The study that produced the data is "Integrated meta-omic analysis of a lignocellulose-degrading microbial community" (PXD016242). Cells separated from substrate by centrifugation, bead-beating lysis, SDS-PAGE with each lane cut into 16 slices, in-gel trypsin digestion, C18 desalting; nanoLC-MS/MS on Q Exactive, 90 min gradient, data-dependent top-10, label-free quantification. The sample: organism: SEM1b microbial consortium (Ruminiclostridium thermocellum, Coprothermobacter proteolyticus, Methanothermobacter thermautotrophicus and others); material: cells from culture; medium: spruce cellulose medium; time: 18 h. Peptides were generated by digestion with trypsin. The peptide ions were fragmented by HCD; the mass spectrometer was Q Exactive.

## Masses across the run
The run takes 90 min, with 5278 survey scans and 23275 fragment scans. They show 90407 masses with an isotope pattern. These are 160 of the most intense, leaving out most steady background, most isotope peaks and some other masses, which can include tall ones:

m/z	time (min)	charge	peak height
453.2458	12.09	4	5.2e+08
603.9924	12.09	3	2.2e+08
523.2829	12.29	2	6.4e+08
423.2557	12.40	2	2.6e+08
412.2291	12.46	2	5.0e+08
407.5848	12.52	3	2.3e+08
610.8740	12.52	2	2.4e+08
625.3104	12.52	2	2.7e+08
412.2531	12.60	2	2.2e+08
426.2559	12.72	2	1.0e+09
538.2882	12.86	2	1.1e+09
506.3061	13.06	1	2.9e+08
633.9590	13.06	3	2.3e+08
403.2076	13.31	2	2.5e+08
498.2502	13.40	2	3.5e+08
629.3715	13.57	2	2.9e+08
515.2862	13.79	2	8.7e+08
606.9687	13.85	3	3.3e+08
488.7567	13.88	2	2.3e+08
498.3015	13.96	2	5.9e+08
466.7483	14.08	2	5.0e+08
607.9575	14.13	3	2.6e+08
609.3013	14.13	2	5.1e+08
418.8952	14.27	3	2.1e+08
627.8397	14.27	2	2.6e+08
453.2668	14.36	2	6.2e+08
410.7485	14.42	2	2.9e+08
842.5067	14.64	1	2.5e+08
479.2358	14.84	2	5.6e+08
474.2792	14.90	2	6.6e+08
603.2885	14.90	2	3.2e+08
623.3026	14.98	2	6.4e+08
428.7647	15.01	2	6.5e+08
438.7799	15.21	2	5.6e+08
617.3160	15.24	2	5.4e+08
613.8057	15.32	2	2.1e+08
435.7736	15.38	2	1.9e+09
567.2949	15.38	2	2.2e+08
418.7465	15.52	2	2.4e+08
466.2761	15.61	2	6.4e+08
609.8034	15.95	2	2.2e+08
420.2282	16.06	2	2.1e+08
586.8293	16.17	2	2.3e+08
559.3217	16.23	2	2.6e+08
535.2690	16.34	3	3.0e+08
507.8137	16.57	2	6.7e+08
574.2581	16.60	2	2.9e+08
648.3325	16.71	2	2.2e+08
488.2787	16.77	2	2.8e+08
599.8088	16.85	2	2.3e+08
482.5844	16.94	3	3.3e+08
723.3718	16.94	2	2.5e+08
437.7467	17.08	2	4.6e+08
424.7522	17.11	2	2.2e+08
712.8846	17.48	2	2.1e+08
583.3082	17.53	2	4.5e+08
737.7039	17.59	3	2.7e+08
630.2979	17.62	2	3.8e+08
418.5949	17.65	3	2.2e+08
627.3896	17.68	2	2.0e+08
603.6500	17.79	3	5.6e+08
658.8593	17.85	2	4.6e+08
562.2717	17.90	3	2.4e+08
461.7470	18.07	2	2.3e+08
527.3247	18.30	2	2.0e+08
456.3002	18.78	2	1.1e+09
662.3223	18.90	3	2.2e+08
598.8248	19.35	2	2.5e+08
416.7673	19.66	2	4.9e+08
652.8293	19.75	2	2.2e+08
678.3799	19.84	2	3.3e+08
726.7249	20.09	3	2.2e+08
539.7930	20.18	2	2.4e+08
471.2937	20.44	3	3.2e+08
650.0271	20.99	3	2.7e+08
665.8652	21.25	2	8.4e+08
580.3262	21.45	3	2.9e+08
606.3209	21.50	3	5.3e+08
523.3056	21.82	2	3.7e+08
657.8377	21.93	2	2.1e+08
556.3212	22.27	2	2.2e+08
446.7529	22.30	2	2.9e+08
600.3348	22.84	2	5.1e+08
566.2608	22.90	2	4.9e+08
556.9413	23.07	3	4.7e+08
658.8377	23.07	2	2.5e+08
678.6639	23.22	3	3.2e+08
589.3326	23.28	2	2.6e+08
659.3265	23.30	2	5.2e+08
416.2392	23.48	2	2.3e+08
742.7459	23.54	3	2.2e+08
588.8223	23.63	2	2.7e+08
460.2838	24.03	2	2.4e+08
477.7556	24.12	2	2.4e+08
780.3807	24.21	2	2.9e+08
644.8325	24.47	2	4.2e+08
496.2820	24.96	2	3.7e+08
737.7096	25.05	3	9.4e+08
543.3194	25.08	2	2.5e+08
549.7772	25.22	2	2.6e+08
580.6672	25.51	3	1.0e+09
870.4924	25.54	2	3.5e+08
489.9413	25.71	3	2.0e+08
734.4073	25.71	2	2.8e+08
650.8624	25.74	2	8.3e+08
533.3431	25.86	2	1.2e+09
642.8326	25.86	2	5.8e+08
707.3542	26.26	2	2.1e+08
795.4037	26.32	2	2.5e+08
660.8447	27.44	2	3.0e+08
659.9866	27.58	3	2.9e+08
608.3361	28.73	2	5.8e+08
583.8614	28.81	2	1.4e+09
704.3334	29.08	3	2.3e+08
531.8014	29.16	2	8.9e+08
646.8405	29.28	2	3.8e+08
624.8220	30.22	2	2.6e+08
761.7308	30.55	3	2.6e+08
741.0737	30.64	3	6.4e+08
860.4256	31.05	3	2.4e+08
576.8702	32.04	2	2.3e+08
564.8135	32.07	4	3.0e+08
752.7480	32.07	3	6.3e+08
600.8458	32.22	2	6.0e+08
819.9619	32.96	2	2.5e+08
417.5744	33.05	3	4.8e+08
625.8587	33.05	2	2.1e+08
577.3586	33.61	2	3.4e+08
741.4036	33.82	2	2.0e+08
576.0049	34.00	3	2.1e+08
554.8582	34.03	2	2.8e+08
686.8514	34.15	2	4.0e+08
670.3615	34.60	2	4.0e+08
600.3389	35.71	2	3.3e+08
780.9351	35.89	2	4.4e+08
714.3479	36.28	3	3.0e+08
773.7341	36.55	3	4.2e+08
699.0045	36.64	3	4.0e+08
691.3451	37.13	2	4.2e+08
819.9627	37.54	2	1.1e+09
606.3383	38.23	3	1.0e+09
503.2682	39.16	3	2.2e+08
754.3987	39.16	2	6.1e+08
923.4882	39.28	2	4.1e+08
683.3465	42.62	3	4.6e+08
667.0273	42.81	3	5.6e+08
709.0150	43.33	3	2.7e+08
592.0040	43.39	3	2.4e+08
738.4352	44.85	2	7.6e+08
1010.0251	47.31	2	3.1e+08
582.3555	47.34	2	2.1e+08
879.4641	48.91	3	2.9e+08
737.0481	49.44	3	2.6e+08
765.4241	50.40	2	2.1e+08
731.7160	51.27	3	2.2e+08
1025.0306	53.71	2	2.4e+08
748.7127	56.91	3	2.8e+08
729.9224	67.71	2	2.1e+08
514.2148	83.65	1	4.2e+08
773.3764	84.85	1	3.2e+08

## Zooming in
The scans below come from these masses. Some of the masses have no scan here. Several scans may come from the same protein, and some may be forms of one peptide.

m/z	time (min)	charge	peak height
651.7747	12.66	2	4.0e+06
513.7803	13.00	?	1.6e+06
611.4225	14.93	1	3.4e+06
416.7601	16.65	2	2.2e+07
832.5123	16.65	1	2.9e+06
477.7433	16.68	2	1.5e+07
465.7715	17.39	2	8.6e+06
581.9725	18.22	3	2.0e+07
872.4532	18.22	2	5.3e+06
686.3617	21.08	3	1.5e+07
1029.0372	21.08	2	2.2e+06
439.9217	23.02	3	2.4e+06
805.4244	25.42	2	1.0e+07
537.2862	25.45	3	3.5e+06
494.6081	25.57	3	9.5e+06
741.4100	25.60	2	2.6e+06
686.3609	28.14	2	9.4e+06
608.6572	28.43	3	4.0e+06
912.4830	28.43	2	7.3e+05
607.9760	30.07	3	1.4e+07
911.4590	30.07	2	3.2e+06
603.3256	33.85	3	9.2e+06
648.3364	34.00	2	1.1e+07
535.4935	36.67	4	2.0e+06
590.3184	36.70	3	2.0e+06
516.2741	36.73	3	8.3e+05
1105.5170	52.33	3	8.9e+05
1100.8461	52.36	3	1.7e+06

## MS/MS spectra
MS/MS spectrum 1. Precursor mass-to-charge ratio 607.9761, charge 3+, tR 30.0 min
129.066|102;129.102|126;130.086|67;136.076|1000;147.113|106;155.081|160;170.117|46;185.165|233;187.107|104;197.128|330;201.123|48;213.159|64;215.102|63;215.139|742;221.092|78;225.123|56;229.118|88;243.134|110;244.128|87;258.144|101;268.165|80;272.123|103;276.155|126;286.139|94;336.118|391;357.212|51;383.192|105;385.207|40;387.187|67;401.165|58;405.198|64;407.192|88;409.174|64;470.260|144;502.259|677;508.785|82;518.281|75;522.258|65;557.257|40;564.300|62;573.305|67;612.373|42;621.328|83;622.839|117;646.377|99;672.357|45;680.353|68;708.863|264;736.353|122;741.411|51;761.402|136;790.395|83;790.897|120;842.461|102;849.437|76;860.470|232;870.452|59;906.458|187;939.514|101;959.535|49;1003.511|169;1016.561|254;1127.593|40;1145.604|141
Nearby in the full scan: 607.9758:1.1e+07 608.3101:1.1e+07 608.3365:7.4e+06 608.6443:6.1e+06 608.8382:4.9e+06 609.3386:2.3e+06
Interpreted peaks: 147.11 = y1; 276.16 = y2; 405.20 = y3; 518.28 = y4; 646.38 = y5; 761.40 = y6; 860.47 = y7; 959.54 = y8; 1016.56 = y9; 508.79 = y9++; 1145.60 = y10; 573.31 = y10++; 622.84 = y11++; 680.35 = y12++; 708.86 = y13++; 790.40 = y14++; 243.13 = b2; 129.10 = y1-H2O; 130.09 = y1-NH3; 258.14 = y2-H2O; 387.19 = y3-H2O; 842.46 = y7-H2O; 1127.59 = y10-H2O; 564.30 = y10-H2O++; 225.12 = b2-H2O; 215.14 = a2; 187.11 = internal-DV-CO; 201.12 = internal-VE-CO; 215.10 = internal-DV; 221.09 = internal-YG; 229.12 = internal-VE; 244.13 = internal-DK; 272.12 = internal-GDV; 286.14 = internal-VEG; 336.12 = internal-YGD; 357.21 = internal-DKI; 385.21 = internal-VEGV; 401.17 = internal-GDVE; 136.08 = Y immonium; 790.90 = y14++ iso1
Peptide: EIYGDVEGVVDKIEEK, very high, 99%
Protein: D-alanine--D-alanine ligase (ddl, A3DGS7, Acetivibrio thermocellus)
Further peaks fit a co-eluting peptide: VLPGIDVLM[Oxidation]DK (2+, m/z 608.34): 213.16 = b2; 409.17 = y3; 522.26 = y4; 621.33 = y5; 736.35 = y6; 849.44 = y7; 906.46 = y8; 1003.51 = y9

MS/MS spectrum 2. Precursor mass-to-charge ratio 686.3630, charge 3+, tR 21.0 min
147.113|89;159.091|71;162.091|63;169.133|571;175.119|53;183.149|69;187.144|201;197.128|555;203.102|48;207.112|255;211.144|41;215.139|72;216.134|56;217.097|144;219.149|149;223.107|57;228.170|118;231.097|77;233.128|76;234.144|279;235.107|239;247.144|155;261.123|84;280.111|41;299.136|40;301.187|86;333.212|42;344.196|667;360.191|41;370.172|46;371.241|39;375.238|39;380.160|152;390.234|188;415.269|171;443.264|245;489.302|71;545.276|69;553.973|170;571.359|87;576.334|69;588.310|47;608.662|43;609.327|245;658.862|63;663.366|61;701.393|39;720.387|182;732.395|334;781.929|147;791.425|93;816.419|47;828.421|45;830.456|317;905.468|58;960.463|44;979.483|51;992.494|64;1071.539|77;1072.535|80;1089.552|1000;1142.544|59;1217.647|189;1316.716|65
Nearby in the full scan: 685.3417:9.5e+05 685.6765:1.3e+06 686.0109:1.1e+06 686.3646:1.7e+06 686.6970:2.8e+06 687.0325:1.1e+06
Interpreted peaks: 147.11 = y1; 234.14 = y2; 333.21 = y3; 390.23 = y4; 489.30 = y5; 576.33 = y6; 663.37 = y7; 720.39 = y8; 791.43 = y9; 905.47 = y10; 992.49 = y11; 1089.55 = y12; 545.28 = y12++; 1217.65 = y13; 609.33 = y13++; 1316.72 = y14; 658.86 = y14++; 732.40 = y15++; 781.93 = y16++; 830.46 = y17++; 553.97 = y17+++; 235.11 = b2; 216.13 = y2-H2O; 1071.54 = y12-H2O; 217.10 = b2-H2O; 380.16 = b3-H2O; 207.11 = a2; 370.17 = a3; 169.13 = internal-PV-CO; 197.13 = internal-PV; 219.15 = internal-VF-CO; 228.17 = internal-VK; 233.13 = internal-YP-CO; 247.14 = internal-VF; 261.12 = internal-YP; 299.14 = internal-PSN; 344.20 = internal-PVF; 360.19 = internal-YPV; 375.24 = internal-FVK; 443.26 = internal-PVFV; 571.36 = internal-PVFVK; 1072.54 = y12-H2O iso1
Peptide: FSYPVFVKPSNAGSSVGVSK, very high, 99%
Protein: D-alanine--D-alanine ligase (ddl, A3DGS7, Acetivibrio thermocellus)

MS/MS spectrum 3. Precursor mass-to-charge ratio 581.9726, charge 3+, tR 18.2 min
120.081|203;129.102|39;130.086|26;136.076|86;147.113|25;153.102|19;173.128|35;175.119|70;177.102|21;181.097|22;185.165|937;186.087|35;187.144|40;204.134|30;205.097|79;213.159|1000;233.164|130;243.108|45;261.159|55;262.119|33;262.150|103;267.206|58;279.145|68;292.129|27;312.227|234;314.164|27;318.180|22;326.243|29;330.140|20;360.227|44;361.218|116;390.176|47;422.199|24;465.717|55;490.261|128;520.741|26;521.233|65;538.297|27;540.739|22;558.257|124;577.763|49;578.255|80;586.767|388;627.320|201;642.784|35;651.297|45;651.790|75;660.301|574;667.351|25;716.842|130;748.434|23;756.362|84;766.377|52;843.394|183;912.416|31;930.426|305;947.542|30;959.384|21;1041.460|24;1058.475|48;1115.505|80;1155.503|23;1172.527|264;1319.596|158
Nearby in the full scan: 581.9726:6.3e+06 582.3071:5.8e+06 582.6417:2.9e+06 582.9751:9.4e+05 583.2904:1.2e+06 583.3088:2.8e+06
Interpreted peaks: 175.12 = y1; 262.15 = y2; 361.22 = y3; 490.26 = y4; 627.32 = y5; 314.16 = y5++; 756.36 = y6; 843.39 = y7; 422.20 = y7++; 930.43 = y8; 465.72 = y8++; 1058.48 = y9; 1115.51 = y10; 558.26 = y10++; 1172.53 = y11; 586.77 = y11++; 1319.60 = y12; 660.30 = y12++; 716.84 = y13++; 766.38 = y14++; 213.16 = b2; 312.23 = b3; 912.42 = y8-H2O; 1041.46 = y9-NH3; 520.74 = y9-H2O++; 521.23 = y9-NH3++; 1155.50 = y11-NH3; 577.76 = y11-H2O++; 578.26 = y11-NH3++; 651.30 = y12-H2O++; 651.79 = y12-NH3++; 185.17 = a2; 177.10 = internal-FG-CO; 186.09 = internal-GQ; 205.10 = internal-FG; 233.16 = internal-IF-CO; 243.11 = internal-GGQ; 261.16 = internal-IF; 262.12 = internal-FGG; 318.18 = internal-IFG; 326.24 = internal-LVI; 330.14 = internal-GGQS; 360.23 = internal-VIF; 390.18 = internal-FGGQ; 120.08 = F immonium
Peptide: VLVIFGGQSSEHEVSR, very high, 99%
Protein: D-alanine--D-alanine ligase (ddl, A3DGS7, Acetivibrio thermocellus)

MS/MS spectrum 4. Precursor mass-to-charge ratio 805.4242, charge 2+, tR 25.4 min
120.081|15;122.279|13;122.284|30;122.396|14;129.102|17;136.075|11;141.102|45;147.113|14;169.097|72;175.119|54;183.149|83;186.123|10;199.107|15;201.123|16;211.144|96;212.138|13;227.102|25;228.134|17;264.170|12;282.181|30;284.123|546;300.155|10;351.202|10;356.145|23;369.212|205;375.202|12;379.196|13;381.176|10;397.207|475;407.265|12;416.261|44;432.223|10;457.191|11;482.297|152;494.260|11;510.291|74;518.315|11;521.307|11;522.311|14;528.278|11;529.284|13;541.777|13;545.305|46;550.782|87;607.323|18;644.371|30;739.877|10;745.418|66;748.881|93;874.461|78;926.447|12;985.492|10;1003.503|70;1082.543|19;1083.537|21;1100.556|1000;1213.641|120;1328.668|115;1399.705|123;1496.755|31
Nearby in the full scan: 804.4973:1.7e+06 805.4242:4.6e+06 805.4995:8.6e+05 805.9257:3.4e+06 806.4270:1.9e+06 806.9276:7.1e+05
Interpreted peaks: 175.12 = y1; 416.26 = y3; 545.31 = y4; 644.37 = y5; 745.42 = y6; 874.46 = y7; 1003.50 = y8; 1100.56 = y9; 550.78 = y9++; 1213.64 = y10; 607.32 = y10++; 1328.67 = y11; 1399.71 = y12; 1496.76 = y13; 748.88 = y13++; 211.14 = b2; 282.18 = b3; 397.21 = b4; 510.29 = b5; 528.28 = y4-NH3; 985.49 = y8-H2O; 1082.54 = y9-H2O; 1083.54 = y9-NH3; 541.78 = y9-H2O++; 739.88 = y13-H2O++; 264.17 = b3-H2O; 379.20 = b4-H2O; 183.15 = a2; 369.21 = a4; 482.30 = a5; 141.10 = internal-PA-CO; 169.10 = internal-PA; 199.11 = internal-PE-CO; 201.12 = internal-TV; 227.10 = internal-PE; 284.12 = internal-PAD; 300.16 = internal-ADL; 356.15 = internal-PEE; 457.19 = internal-PEET; 494.26 = internal-PADLP
Peptide: IPADLPEETVEQIR, very high, 99%
Protein: D-alanine--D-alanine ligase (ddl, A3DGS7, Acetivibrio thermocellus)

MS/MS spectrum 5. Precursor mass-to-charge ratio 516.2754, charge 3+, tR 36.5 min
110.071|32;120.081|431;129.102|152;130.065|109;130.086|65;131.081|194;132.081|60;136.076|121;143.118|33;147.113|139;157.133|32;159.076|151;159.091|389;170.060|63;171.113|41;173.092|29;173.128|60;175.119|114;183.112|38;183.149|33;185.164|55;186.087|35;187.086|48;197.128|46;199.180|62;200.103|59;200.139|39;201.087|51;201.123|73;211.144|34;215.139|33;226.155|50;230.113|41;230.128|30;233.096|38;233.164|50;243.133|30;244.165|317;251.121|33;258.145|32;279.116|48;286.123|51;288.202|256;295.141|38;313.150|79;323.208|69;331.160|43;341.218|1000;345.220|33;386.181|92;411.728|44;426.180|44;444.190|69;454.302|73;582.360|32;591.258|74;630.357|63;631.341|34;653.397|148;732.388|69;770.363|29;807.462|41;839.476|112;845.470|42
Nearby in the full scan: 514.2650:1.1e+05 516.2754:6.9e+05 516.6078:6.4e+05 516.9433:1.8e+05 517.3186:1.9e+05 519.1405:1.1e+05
Interpreted peaks: 175.12 = y1; 288.20 = y2; 631.34 = y5; 732.39 = y6; 845.47 = y7; 171.11 = b2; 143.12 = a2
Peptide: LGVDM[Oxidation]GIITDIDIR, moderate, 70%
Protein: Protein-arginine kinase (mcsB, A3DGD2, Acetivibrio thermocellus), if the peptide is right

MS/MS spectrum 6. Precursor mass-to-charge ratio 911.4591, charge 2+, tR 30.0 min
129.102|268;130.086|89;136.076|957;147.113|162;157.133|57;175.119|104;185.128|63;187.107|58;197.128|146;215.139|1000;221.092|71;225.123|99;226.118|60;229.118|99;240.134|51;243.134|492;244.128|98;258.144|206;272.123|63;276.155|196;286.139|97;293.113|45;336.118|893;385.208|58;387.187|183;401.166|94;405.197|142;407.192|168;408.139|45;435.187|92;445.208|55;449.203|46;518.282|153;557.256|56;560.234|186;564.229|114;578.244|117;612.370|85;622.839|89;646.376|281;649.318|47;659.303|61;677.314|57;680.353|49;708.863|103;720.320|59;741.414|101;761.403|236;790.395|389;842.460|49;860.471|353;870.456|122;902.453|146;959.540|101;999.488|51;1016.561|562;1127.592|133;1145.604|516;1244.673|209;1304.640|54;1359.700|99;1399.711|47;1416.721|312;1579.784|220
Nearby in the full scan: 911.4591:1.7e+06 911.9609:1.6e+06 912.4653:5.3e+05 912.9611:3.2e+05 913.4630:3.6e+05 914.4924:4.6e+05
The same neutral mass as scan 1, at another charge and at about the same time. Recurring here: scan 1's y7, y8, y9, y10, y11++, y12++, y13++ and y14++.
Interpreted peaks: 147.11 = y1; 276.16 = y2; 405.20 = y3; 518.28 = y4; 646.38 = y5; 761.40 = y6; 860.47 = y7; 959.54 = y8; 1016.56 = y9; 1145.60 = y10; 1244.67 = y11; 622.84 = y11++; 1359.70 = y12; 680.35 = y12++; 1416.72 = y13; 708.86 = y13++; 1579.78 = y14; 790.40 = y14++; 243.13 = b2; 578.24 = b5; 677.31 = b6; 1304.64 = b12; 129.10 = y1-H2O; 130.09 = y1-NH3; 258.14 = y2-H2O; 387.19 = y3-H2O; 842.46 = y7-H2O; 1127.59 = y10-H2O; 225.12 = b2-H2O; 445.21 = b4-H2O; 560.23 = b5-H2O; 659.30 = b6-H2O; 1399.71 = b13-H2O; 215.14 = a2; 649.32 = a6; 902.45 = prec-H2O++; 221.09 = internal-YG; 229.12 = internal-VE; 244.13 = internal-DK; 272.12 = internal-GDV; 286.14 = internal-VEG; 336.12 = internal-YGD; 385.21 = internal-VEGV; 401.17 = internal-GDVE; 435.19 = internal-YGDV; 449.20 = internal-IYGD; 136.08 = Y immonium
Peptide: EIYGDVEGVVDKIEEK, very high, 99%
Protein: D-alanine--D-alanine ligase (ddl, A3DGS7, Acetivibrio thermocellus)

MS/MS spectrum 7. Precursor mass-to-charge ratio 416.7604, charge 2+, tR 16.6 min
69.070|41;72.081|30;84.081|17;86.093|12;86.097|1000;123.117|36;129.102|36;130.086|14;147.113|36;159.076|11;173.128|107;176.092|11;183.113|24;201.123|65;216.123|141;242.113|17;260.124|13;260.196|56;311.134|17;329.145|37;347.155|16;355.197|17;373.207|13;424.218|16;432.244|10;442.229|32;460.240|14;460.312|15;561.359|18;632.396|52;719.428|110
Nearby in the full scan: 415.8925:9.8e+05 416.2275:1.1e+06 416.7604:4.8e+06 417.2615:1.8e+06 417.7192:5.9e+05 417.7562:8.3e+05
Interpreted peaks: 147.11 = y1; 260.20 = y2; 460.31 = y4; 561.36 = y5; 632.40 = y6; 719.43 = y7; 201.12 = b2; 373.21 = b4; 460.24 = b5; 129.10 = y1-H2O; 130.09 = y1-NH3; 183.11 = b2-H2O; 355.20 = b4-H2O; 442.23 = b5-H2O; 173.13 = a2; 432.24 = a5; 159.08 = internal-SA; 242.11 = internal-SAT-H2O; 260.12 = internal-SAT; 347.16 = internal-SATS; 84.08 = K-NH3 immonium; 86.10 = L/I immonium
Peptide: ISATSILK, very high, 99%
Protein: D-alanine--D-alanine ligase (ddl, A3DGS7, Acetivibrio thermocellus)

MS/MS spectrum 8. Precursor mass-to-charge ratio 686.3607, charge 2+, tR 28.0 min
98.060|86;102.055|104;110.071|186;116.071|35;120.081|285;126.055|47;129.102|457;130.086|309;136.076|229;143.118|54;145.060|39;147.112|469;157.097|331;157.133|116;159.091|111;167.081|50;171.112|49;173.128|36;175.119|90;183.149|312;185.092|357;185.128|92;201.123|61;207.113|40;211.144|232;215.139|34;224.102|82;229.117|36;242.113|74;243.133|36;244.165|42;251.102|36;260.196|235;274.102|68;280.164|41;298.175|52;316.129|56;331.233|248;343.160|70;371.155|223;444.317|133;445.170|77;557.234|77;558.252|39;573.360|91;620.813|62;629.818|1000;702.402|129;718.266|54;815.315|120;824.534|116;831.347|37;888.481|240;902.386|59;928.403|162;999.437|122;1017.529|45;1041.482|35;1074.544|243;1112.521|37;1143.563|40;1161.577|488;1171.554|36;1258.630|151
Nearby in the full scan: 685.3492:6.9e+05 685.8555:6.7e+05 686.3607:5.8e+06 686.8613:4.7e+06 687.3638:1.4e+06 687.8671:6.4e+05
Interpreted peaks: 147.11 = y1; 260.20 = y2; 331.23 = y3; 444.32 = y4; 573.36 = y5; 702.40 = y6; 888.48 = y7; 1017.53 = y8; 1074.54 = y9; 1161.58 = y10; 1258.63 = y11; 629.82 = y11++; 211.14 = b2; 298.18 = b3; 928.40 = b8; 1041.48 = b9; 1112.52 = b10; 129.10 = y1-H2O; 130.09 = y1-NH3; 1143.56 = y10-H2O; 620.81 = y11-H2O++; 280.16 = b3-H2O; 183.15 = a2; 145.06 = internal-SG; 157.10 = internal-PS-CO; 157.13 = internal-IA-CO; 167.08 = internal-PS-H2O; 185.09 = internal-PS; 185.13 = internal-IA; 215.14 = internal-EI-CO; 224.10 = internal-PSG-H2O; 242.11 = internal-PSG; 243.13 = internal-EI; 274.10 = internal-SGE; 316.13 = internal-EW; 371.16 = internal-PSGE; 445.17 = internal-EWE; 557.23 = internal-PSGEW; 558.25 = internal-WEEI; 102.06 = E immonium; 159.09 = W immonium
Peptide: IPSGEWEEIALK, very high, 99%
Protein: D-alanine--D-alanine ligase (ddl, A3DGS7, Acetivibrio thermocellus)

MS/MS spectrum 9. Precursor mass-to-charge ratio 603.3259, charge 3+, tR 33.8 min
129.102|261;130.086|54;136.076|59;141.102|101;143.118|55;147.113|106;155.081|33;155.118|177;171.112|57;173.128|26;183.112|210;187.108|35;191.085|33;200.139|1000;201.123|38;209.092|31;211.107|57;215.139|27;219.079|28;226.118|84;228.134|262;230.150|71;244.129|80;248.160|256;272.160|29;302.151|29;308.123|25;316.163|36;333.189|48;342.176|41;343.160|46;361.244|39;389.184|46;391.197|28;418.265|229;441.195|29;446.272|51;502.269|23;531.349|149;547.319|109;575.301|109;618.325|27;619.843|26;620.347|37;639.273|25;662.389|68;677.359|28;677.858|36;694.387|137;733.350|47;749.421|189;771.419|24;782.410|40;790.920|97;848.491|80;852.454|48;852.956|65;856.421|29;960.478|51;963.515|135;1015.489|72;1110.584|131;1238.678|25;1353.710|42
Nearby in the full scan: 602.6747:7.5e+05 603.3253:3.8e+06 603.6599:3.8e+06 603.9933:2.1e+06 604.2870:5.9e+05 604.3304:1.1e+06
Interpreted peaks: 147.11 = y1; 248.16 = y2; 361.24 = y3; 418.27 = y4; 531.35 = y5; 662.39 = y6; 749.42 = y7; 848.49 = y8; 963.52 = y9; 1110.58 = y10; 1238.68 = y11; 619.84 = y11++; 1353.71 = y12; 677.36 = y12++; 790.92 = y14++; 228.13 = b2; 342.18 = b3; 960.48 = b8; 129.10 = y1-H2O; 130.09 = y1-NH3; 230.15 = y2-H2O; 201.12 = y4-NH3++; 782.41 = y14-NH3++; 211.11 = b2-NH3; 200.14 = a2; 143.12 = internal-IG-CO; 171.11 = internal-IG; 187.11 = internal-VS; 191.09 = internal-SM-CO; 215.14 = internal-IT; 219.08 = internal-SM; 244.13 = internal-DK; 272.16 = internal-GIT; 302.15 = internal-MIG; 343.16 = internal-NLD; 389.18 = internal-SMIG; 391.20 = internal-DKF; 620.35 = y11++ iso1; 677.86 = y12++ iso1
Peptide: NINLDKFDVSMIGITK, very high, 99%
Protein: D-alanine--D-alanine ligase (ddl, A3DGS7, Acetivibrio thermocellus)

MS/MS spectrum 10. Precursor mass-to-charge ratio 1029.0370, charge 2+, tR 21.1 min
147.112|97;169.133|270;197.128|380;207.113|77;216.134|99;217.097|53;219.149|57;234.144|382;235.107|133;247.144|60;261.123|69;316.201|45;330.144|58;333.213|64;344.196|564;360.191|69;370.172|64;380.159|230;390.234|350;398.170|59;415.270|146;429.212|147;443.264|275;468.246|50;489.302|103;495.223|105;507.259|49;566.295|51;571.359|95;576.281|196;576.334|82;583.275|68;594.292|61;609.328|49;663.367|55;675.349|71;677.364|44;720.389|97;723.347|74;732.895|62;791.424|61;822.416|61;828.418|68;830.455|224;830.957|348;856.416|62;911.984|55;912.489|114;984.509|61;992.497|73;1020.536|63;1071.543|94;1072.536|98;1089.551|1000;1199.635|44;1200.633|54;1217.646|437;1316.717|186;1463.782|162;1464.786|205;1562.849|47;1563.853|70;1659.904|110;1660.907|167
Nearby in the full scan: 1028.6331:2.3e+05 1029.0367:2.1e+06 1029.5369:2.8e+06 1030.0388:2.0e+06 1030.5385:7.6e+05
Same neutral mass as scan 2, at another charge and at about the same time. The peaks in common include scan 2's y8, y9, y11, y12, y13, y13++, y14 and y17++.
Interpreted peaks: 147.11 = y1; 234.14 = y2; 333.21 = y3; 390.23 = y4; 489.30 = y5; 576.33 = y6; 663.37 = y7; 720.39 = y8; 791.42 = y9; 992.50 = y11; 1089.55 = y12; 1217.65 = y13; 609.33 = y13++; 1316.72 = y14; 1463.78 = y15; 1562.85 = y16; 1659.90 = y17; 830.46 = y17++; 911.98 = y18++; 235.11 = b2; 398.17 = b3; 495.22 = b4; 594.29 = b5; 216.13 = y2-H2O; 1071.54 = y12-H2O; 1199.64 = y13-H2O; 217.10 = b2-H2O; 380.16 = b3-H2O; 576.28 = b5-H2O; 723.35 = b6-H2O; 822.42 = b7-H2O; 207.11 = a2; 370.17 = a3; 566.30 = a5; 169.13 = internal-PV-CO; 197.13 = internal-PV; 219.15 = internal-VF-CO; 247.14 = internal-VF; 261.12 = internal-YP; 344.20 = internal-PVF; 360.19 = internal-YPV; 443.26 = internal-PVFV; 507.26 = internal-YPVF; 571.36 = internal-PVFVK; 830.96 = y17++ iso1; 912.49 = y18++ iso1; 1200.63 = y13-H2O iso1; 1464.79 = y15 iso1; 1563.85 = y16 iso1; 1660.91 = y17 iso1
Peptide: FSYPVFVKPSNAGSSVGVSK, very high, 99%
Protein: D-alanine--D-alanine ligase (ddl, A3DGS7, Acetivibrio thermocellus)

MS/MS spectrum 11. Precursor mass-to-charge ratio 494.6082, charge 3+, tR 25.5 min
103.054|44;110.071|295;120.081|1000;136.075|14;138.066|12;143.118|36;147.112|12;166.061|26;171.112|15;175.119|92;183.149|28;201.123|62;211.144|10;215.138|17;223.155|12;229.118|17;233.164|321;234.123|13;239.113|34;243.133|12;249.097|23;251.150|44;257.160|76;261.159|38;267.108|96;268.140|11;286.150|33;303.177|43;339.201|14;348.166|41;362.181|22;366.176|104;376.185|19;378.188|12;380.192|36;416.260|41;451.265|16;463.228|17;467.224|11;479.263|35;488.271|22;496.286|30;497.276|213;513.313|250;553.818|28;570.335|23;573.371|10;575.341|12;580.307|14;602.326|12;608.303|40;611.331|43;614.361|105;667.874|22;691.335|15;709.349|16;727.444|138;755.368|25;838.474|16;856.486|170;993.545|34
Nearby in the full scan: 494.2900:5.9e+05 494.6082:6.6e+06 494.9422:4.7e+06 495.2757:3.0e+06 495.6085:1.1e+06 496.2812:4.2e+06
Interpreted peaks: 175.12 = y1; 303.18 = y2; 416.26 = y3; 513.31 = y4; 257.16 = y4++; 614.36 = y5; 727.44 = y6; 856.49 = y7; 993.55 = y8; 497.28 = y8++; 553.82 = y9++; 611.33 = y10++; 667.87 = y11++; 261.16 = b2; 376.19 = b3; 755.37 = b6; 378.19 = b6++; 286.15 = y2-NH3; 496.29 = y4-NH3; 838.47 = y7-H2O; 488.27 = y8-H2O++; 602.33 = y10-H2O++; 233.16 = a2; 183.15 = internal-PI-CO; 201.12 = internal-ID-CO; 211.14 = internal-PI; 215.14 = internal-LT; 223.16 = internal-IH-CO; 229.12 = internal-ID; 239.11 = internal-HE-CO; 243.13 = internal-EL; 249.10 = internal-HE-H2O; 251.15 = internal-IH; 267.11 = internal-HE; 339.20 = internal-PIQ; 362.18 = internal-IHE-H2O; 366.18 = internal-DIH; 380.19 = internal-IHE; 479.26 = internal-IDIH; 110.07 = H immonium; 120.08 = F immonium
Peptide: FIDIHELTPIQR, very high, 99%
Protein: Protein-arginine kinase (mcsB, A3DGD2, Acetivibrio thermocellus)

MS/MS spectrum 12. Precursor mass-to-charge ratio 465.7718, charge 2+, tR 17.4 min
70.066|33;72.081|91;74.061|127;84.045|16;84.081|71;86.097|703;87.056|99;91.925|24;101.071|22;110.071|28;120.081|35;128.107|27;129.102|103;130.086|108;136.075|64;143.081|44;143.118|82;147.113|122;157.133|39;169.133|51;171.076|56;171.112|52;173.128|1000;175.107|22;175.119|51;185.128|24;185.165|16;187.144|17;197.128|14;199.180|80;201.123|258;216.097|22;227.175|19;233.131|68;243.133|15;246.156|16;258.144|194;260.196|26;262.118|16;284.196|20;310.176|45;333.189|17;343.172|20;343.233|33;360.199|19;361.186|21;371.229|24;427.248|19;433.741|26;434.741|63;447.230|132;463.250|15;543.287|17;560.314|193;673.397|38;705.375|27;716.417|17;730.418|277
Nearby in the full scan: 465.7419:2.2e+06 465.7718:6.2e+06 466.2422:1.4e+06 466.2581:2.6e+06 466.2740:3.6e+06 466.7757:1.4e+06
Interpreted peaks: 175.12 = y1; 246.16 = y2; 360.20 = y3; 447.23 = y4; 560.31 = y5; 673.40 = y6; 730.42 = y7; 201.12 = b2; 258.14 = b3; 371.23 = b4; 343.17 = y3-NH3; 543.29 = y5-NH3; 173.13 = a2; 343.23 = a4; 143.12 = internal-LG-CO; 171.11 = internal-LG; 199.18 = internal-LL-CO; 227.18 = internal-LL; 284.20 = internal-LGL; 86.10 = L/I immonium; 87.06 = N immonium
Peptide: SLGLLSNAR, very high, 99%
Protein: Protein-arginine kinase (mcsB, A3DGD2, Acetivibrio thermocellus)

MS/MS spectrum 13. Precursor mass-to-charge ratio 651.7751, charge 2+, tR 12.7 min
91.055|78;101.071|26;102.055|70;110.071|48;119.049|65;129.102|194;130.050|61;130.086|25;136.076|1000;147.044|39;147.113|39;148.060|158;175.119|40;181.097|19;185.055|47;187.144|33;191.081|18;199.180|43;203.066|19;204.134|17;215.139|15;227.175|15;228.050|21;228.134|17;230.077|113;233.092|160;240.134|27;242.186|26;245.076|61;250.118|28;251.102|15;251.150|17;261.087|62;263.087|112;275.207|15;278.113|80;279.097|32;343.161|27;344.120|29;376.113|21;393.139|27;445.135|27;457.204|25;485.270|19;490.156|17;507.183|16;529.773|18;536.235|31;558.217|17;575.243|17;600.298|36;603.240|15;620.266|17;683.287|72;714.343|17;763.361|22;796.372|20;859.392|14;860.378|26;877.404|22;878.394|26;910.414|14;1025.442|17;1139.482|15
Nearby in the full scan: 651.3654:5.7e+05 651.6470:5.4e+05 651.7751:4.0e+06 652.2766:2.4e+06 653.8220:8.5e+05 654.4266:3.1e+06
Interpreted peaks: 148.06 = y1; 263.09 = y2; 683.29 = y5; 796.37 = y6; 910.41 = y7; 1025.44 = y8; 1139.48 = y9; 278.11 = b2; 393.14 = b3; 507.18 = b4; 620.27 = b5; 877.40 = b7; 130.05 = y1-H2O; 245.08 = y2-H2O; 261.09 = b2-NH3; 376.11 = b3-NH3; 490.16 = b4-NH3; 603.24 = b5-NH3; 859.39 = b7-H2O; 860.38 = b7-NH3; 250.12 = a2; 228.13 = internal-NL; 230.08 = internal-ND; 242.19 = internal-LK; 251.10 = internal-YD-CO; 279.10 = internal-YD; 343.16 = internal-DNL; 344.12 = internal-NDN; 457.20 = internal-NDNL; 485.27 = internal-NLKE; 536.24 = internal-KEYD; 102.06 = E immonium; 136.08 = Y immonium
Peptide: YNDNLKEYDE, very high, 99%
Protein: D-alanine--D-alanine ligase (ddl, A3DGS7, Acetivibrio thermocellus)

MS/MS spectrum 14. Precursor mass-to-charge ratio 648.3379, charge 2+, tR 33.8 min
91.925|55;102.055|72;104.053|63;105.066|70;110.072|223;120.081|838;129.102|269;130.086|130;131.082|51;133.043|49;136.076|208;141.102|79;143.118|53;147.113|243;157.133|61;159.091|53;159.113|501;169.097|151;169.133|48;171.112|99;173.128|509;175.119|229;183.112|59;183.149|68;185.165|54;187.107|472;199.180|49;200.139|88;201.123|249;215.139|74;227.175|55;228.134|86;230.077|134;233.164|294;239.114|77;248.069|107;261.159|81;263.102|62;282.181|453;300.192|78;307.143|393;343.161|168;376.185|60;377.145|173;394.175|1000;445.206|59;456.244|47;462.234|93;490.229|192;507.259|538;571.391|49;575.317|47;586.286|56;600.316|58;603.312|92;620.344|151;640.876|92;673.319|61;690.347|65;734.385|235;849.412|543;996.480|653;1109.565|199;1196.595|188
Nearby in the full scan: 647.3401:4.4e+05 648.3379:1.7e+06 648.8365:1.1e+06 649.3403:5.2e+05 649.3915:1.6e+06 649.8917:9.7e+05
Interpreted peaks: 147.11 = y1; 307.14 = y2; 394.18 = y3; 507.26 = y4; 620.34 = y5; 734.39 = y6; 849.41 = y7; 996.48 = y8; 1109.57 = y9; 1196.60 = y10; 187.11 = b2; 300.19 = b3; 129.10 = y1-H2O; 130.09 = y1-NH3; 377.15 = y3-NH3; 490.23 = y4-NH3; 603.31 = y5-NH3; 169.10 = b2-H2O; 282.18 = b3-H2O; 159.11 = a2; 173.13 = internal-SL-CO; 183.11 = internal-SL-H2O; 199.18 = internal-II-CO; 200.14 = internal-NI-CO; 201.12 = internal-SL; 227.18 = internal-II; 228.13 = internal-NI; 230.08 = internal-DN; 233.16 = internal-LF-CO; 248.07 = internal-SC[Carbamidomethyl]; 261.16 = internal-LF; 263.10 = internal-FD; 343.16 = internal-DNI; 376.19 = internal-LFD; 456.24 = internal-DNII; 120.08 = F immonium; 133.04 = C(cam) immonium
Peptide: VSLFDNIISC[Carbamidomethyl]K, very high, 99%
Protein: D-alanine--D-alanine ligase (ddl, A3DGS7, Acetivibrio thermocellus)

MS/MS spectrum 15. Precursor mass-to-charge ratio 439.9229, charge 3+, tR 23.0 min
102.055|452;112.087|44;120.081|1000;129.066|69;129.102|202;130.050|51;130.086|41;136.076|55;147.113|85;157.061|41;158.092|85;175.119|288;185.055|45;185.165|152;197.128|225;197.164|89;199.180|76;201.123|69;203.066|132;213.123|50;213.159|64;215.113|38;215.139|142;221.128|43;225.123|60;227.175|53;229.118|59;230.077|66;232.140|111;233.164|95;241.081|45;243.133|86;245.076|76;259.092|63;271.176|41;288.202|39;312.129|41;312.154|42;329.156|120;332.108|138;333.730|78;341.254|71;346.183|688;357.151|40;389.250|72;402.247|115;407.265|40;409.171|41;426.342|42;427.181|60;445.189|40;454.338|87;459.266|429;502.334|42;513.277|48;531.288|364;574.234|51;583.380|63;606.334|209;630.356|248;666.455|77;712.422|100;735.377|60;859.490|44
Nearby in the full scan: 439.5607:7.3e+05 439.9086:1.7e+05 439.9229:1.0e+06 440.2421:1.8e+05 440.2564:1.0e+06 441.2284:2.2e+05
Interpreted peaks: 175.12 = y1; 232.14 = y2; 346.18 = y3; 459.27 = y4; 606.33 = y5; 735.38 = y6; 341.25 = b3; 454.34 = b4; 583.38 = b5; 712.42 = b6; 859.49 = b7; 158.09 = y1-NH3; 215.11 = y2-NH3; 329.16 = y3-NH3; 426.34 = a4; 185.17 = internal-VL-CO; 199.18 = internal-LI-CO; 213.16 = internal-VL; 227.18 = internal-LI; 241.08 = internal-EE-H2O; 259.09 = internal-EE; 102.06 = E immonium; 112.09 = R-NH3 immonium; 120.08 = F immonium
Peptide: KVLIEEFINGR, very high, 99%
Protein: D-alanine--D-alanine ligase (ddl, A3DGS7, Acetivibrio thermocellus)
Further peaks fit a co-eluting peptide: EISDEIVENIR (3+, m/z 439.56): 243.13 = b2; 288.20 = y2; 402.25 = y3; 445.19 = b4; 531.29 = y4; 574.23 = b5; 630.36 = y5

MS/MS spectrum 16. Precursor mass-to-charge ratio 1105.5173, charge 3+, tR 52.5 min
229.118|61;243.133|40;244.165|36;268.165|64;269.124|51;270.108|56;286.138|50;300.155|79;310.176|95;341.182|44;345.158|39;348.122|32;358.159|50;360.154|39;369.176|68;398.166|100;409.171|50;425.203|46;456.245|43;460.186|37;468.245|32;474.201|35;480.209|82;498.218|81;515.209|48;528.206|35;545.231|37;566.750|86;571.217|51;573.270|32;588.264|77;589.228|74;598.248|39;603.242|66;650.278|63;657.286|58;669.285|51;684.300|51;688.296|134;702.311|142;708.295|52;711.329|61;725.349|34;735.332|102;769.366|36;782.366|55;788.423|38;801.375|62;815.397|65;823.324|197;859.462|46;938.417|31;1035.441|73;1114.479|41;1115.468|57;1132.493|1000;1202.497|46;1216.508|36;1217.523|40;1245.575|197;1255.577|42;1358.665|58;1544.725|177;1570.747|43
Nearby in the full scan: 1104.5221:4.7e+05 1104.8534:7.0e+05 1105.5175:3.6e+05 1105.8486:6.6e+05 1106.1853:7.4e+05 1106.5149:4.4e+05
Interpreted peaks: 310.18 = y2; 425.20 = y3; 588.26 = y4; 735.33 = y5; 1035.44 = y8; 1132.49 = y9; 566.75 = y9++; 1245.58 = y10; 1358.67 = y11; 1544.73 = y13; 229.12 = b2; 358.16 = b3; 603.24 = b5; 702.31 = b6; 815.40 = b7; 1216.51 = b11; 1114.48 = y9-H2O; 1115.47 = y9-NH3; 684.30 = b6-H2O; 243.13 = internal-EI; 268.17 = internal-PVA; 269.12 = internal-PGN; 286.14 = internal-VGE; 300.16 = internal-GEI; 345.16 = internal-C[Propionamide]AV; 398.17 = internal-PGNE; 456.25 = internal-PVAST; 474.20 = internal-VEC[Propionamide]A; 545.23 = internal-PGNEF; 589.23 = internal-FYDY; 708.30 = internal-PGNEFY
Peptide: EVEC[Propionamide]AVLGNDDPVASTVGEIIPGNEFYDYK, moderate, 70%
Protein: D-alanine--D-alanine ligase (ddl, A3DGS7, Acetivibrio thermocellus), if the peptide is right

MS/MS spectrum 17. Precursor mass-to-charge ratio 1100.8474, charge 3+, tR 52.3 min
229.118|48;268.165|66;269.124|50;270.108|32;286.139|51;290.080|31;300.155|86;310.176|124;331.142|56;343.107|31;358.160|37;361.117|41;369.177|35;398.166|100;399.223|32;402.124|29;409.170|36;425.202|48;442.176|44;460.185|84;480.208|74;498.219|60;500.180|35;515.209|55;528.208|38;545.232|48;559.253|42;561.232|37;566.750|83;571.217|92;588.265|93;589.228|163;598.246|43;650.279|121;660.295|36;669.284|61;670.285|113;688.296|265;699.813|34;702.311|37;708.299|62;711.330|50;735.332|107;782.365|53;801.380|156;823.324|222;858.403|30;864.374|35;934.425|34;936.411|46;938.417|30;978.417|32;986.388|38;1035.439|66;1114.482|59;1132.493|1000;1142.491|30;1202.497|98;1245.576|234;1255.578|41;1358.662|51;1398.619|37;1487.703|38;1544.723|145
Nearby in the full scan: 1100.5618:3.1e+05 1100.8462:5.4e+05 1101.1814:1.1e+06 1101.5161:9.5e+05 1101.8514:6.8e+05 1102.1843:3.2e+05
Interpreted peaks: 310.18 = y2; 425.20 = y3; 588.27 = y4; 735.33 = y5; 864.37 = y6; 978.42 = y7; 1035.44 = y8; 1132.49 = y9; 566.75 = y9++; 1245.58 = y10; 1358.66 = y11; 1487.70 = y12; 1544.72 = y13; 229.12 = b2; 358.16 = b3; 589.23 = b5; 688.30 = b6; 801.38 = b7; 858.40 = b8; 1202.50 = b11; 1398.62 = b13; 1114.48 = y9-H2O; 500.18 = b4-H2O; 571.22 = b5-H2O; 670.29 = b6-H2O; 561.23 = a5; 268.17 = internal-PVA; 269.12 = internal-PGN; 286.14 = internal-VGE; 290.08 = internal-EC[Carbamidomethyl]; 300.16 = internal-GEI; 331.14 = internal-C[Carbamidomethyl]AV; 343.11 = internal-EC[Carbamidomethyl]A-H2O; 361.12 = internal-EC[Carbamidomethyl]A; 398.17 = internal-PGNE; 399.22 = internal-VGEI; 402.12 = internal-GNDD; 460.19 = internal-VEC[Carbamidomethyl]A; 545.23 = internal-PGNEF; 708.30 = internal-PGNEFY
Peptide: EVEC[Carbamidomethyl]AVLGNDDPVASTVGEIIPGNEFYDYK, very high, 99%
Protein: D-alanine--D-alanine ligase (ddl, A3DGS7, Acetivibrio thermocellus)

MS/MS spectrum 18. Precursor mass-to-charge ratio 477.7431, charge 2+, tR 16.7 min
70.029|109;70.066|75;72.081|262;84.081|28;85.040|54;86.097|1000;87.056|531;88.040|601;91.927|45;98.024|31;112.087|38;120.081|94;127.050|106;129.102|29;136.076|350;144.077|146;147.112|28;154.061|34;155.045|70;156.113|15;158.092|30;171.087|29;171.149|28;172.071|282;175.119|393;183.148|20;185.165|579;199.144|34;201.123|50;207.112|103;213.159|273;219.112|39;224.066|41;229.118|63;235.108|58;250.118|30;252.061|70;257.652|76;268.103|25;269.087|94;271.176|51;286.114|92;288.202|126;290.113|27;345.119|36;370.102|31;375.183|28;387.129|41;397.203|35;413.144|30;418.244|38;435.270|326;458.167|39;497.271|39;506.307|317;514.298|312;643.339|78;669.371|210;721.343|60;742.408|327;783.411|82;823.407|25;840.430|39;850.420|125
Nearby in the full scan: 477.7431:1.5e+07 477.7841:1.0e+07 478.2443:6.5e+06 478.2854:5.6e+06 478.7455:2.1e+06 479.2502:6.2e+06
Interpreted peaks: no ion series assigned
Peptide: unassigned

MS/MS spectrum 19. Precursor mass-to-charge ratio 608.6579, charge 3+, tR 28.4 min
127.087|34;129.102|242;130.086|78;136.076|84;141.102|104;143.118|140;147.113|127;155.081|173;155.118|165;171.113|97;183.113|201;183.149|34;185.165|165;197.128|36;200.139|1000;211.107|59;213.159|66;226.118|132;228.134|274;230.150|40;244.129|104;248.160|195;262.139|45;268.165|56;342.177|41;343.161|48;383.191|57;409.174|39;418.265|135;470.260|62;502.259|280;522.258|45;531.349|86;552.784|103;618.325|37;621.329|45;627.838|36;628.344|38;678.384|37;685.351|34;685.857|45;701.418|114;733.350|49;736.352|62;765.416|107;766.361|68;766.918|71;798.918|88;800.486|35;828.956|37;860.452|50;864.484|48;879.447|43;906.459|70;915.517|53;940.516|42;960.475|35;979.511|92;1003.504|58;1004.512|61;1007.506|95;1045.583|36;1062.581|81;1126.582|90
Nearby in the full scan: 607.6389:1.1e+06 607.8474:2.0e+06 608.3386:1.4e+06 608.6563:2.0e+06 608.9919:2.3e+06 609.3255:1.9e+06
Relative to scan 9, the neutral mass is about 16.00 Da heavier. Shared peaks include that scan's b2, b3, b8, y1, y2, y4 and y5. Shifted by that mass: that scan's y6 to 678.38, y7 to 765.42, y8 to 864.48, y9 to 979.51, y10 to 1126.58.
Interpreted peaks: 147.11 = y1; 248.16 = y2; 418.27 = y4; 531.35 = y5; 678.38 = y6; 765.42 = y7; 864.48 = y8; 979.51 = y9; 1126.58 = y10; 627.84 = y11++; 685.35 = y12++; 798.92 = y14++; 228.13 = b2; 342.18 = b3; 960.48 = b8; 129.10 = y1-H2O; 130.09 = y1-NH3; 230.15 = y2-H2O; 701.42 = y7-CH4SO; 800.49 = y8-CH4SO; 915.52 = y9-CH4SO; 1062.58 = y10-CH4SO; 766.92 = y14-CH4SO++; 211.11 = b2-NH3; 200.14 = a2; 143.12 = internal-IG-CO; 171.11 = internal-IG; 244.13 = internal-DK; 343.16 = internal-NLD; 628.34 = y11++ iso1; 685.86 = y12++ iso1
Peptide: NINLDKFDVSM[Oxidation]IGITK, very high, 99%
Protein: D-alanine--D-alanine ligase (ddl, A3DGS7, Acetivibrio thermocellus)
Further peaks fit a co-eluting peptide: VLPGIDVLM[Oxidation]DK (2+, m/z 608.34): 213.16 = b2; 262.14 = y2; 409.17 = y3; 522.26 = y4; 621.33 = y5; 736.35 = y6; 906.46 = y8

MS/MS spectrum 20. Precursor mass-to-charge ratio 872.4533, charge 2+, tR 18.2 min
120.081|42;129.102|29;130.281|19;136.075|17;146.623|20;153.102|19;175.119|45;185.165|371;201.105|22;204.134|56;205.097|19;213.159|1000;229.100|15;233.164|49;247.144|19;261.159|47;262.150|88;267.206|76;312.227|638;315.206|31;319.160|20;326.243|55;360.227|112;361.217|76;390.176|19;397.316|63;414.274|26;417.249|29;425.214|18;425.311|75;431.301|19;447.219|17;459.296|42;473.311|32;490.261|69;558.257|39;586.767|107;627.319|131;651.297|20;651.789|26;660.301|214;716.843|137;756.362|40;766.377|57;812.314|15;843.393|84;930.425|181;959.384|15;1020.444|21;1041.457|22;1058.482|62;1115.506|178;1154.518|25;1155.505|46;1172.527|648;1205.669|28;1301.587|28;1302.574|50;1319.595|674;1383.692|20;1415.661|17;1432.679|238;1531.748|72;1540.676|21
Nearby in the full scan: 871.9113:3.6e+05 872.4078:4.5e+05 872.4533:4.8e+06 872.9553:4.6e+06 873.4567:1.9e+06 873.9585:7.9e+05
The same neutral mass as scan 3, in a different charge state and at about the same time. The peaks in common include scan 3's y10, y10++, y11, y11++, y12, y12++, y13++ and y14++.
Interpreted peaks: 175.12 = y1; 262.15 = y2; 361.22 = y3; 490.26 = y4; 627.32 = y5; 756.36 = y6; 843.39 = y7; 930.43 = y8; 1058.48 = y9; 1115.51 = y10; 558.26 = y10++; 1172.53 = y11; 586.77 = y11++; 1319.60 = y12; 660.30 = y12++; 1432.68 = y13; 716.84 = y13++; 1531.75 = y14; 766.38 = y14++; 213.16 = b2; 312.23 = b3; 425.31 = b4; 1383.69 = b13; 1041.46 = y9-NH3; 1154.52 = y11-H2O; 1155.51 = y11-NH3; 1301.59 = y12-H2O; 1302.57 = y12-NH3; 651.30 = y12-H2O++; 651.79 = y12-NH3++; 1415.66 = y13-NH3; 185.17 = a2; 397.32 = a4; 205.10 = internal-FG; 233.16 = internal-IF-CO; 261.16 = internal-IF; 326.24 = internal-LVI; 360.23 = internal-VIF; 390.18 = internal-FGGQ; 417.25 = internal-VIFG; 473.31 = internal-LVIF; 120.08 = F immonium
Peptide: VLVIFGGQSSEHEVSR, very high, 99%
Protein: D-alanine--D-alanine ligase (ddl, A3DGS7, Acetivibrio thermocellus)

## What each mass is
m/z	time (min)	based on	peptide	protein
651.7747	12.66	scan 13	YNDNLKEYDE	ddl
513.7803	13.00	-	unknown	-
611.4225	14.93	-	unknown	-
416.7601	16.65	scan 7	ISATSILK	ddl
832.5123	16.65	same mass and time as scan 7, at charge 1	ISATSILK	ddl
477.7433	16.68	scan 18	unknown	-
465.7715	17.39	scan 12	SLGLLSNAR	mcsB
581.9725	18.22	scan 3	VLVIFGGQSSEHEVSR	ddl
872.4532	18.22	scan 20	VLVIFGGQSSEHEVSR	ddl
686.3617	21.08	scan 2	FSYPVFVKPSNAGSSVGVSK	ddl
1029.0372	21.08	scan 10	FSYPVFVKPSNAGSSVGVSK	ddl
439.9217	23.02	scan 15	KVLIEEFINGR	ddl
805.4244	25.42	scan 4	IPADLPEETVEQIR	ddl
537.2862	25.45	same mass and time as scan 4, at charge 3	IPADLPEETVEQIR	ddl
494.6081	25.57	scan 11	FIDIHELTPIQR	mcsB
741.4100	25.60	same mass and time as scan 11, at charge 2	FIDIHELTPIQR	mcsB
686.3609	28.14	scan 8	IPSGEWEEIALK	ddl
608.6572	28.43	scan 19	NINLDKFDVSM[Oxidation]IGITK	ddl
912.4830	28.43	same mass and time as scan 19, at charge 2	NINLDKFDVSM[Oxidation]IGITK	ddl
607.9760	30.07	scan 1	EIYGDVEGVVDKIEEK	ddl
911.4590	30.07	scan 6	EIYGDVEGVVDKIEEK	ddl
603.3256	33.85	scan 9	NINLDKFDVSMIGITK	ddl
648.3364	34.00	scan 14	VSLFDNIISC[Carbamidomethyl]K	ddl
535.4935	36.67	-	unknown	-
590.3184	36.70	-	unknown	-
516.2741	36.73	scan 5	LGVDM[Oxidation]GIITDIDIR (uncertain)	mcsB, if the peptide is right
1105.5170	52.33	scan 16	EVEC[Propionamide]AVLGNDDPVASTVGEIIPGNEFYDYK (uncertain)	ddl, if the peptide is right
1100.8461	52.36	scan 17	EVEC[Carbamidomethyl]AVLGNDDPVASTVGEIIPGNEFYDYK	ddl

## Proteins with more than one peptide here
- Scans 1, 2, 3, 4, 6, 7, 8, 9, 10, 13, 14, 15, 17, 19 and 20: 11 peptides of D-alanine--D-alanine ligase (ddl, A3DGS7, Acetivibrio thermocellus). These scans cover residues 7-46, 60-71, 81-91, 175-210, 230-270, 282-295 and 367-376 of its 376 residues. Scan 16 may belong here too.
- Scans 11 and 12: 2 peptides of Protein-arginine kinase (mcsB, A3DGD2, Acetivibrio thermocellus). These scans cover residues 63-74 and 263-271 of its 340 residues. Scan 5 may belong here too.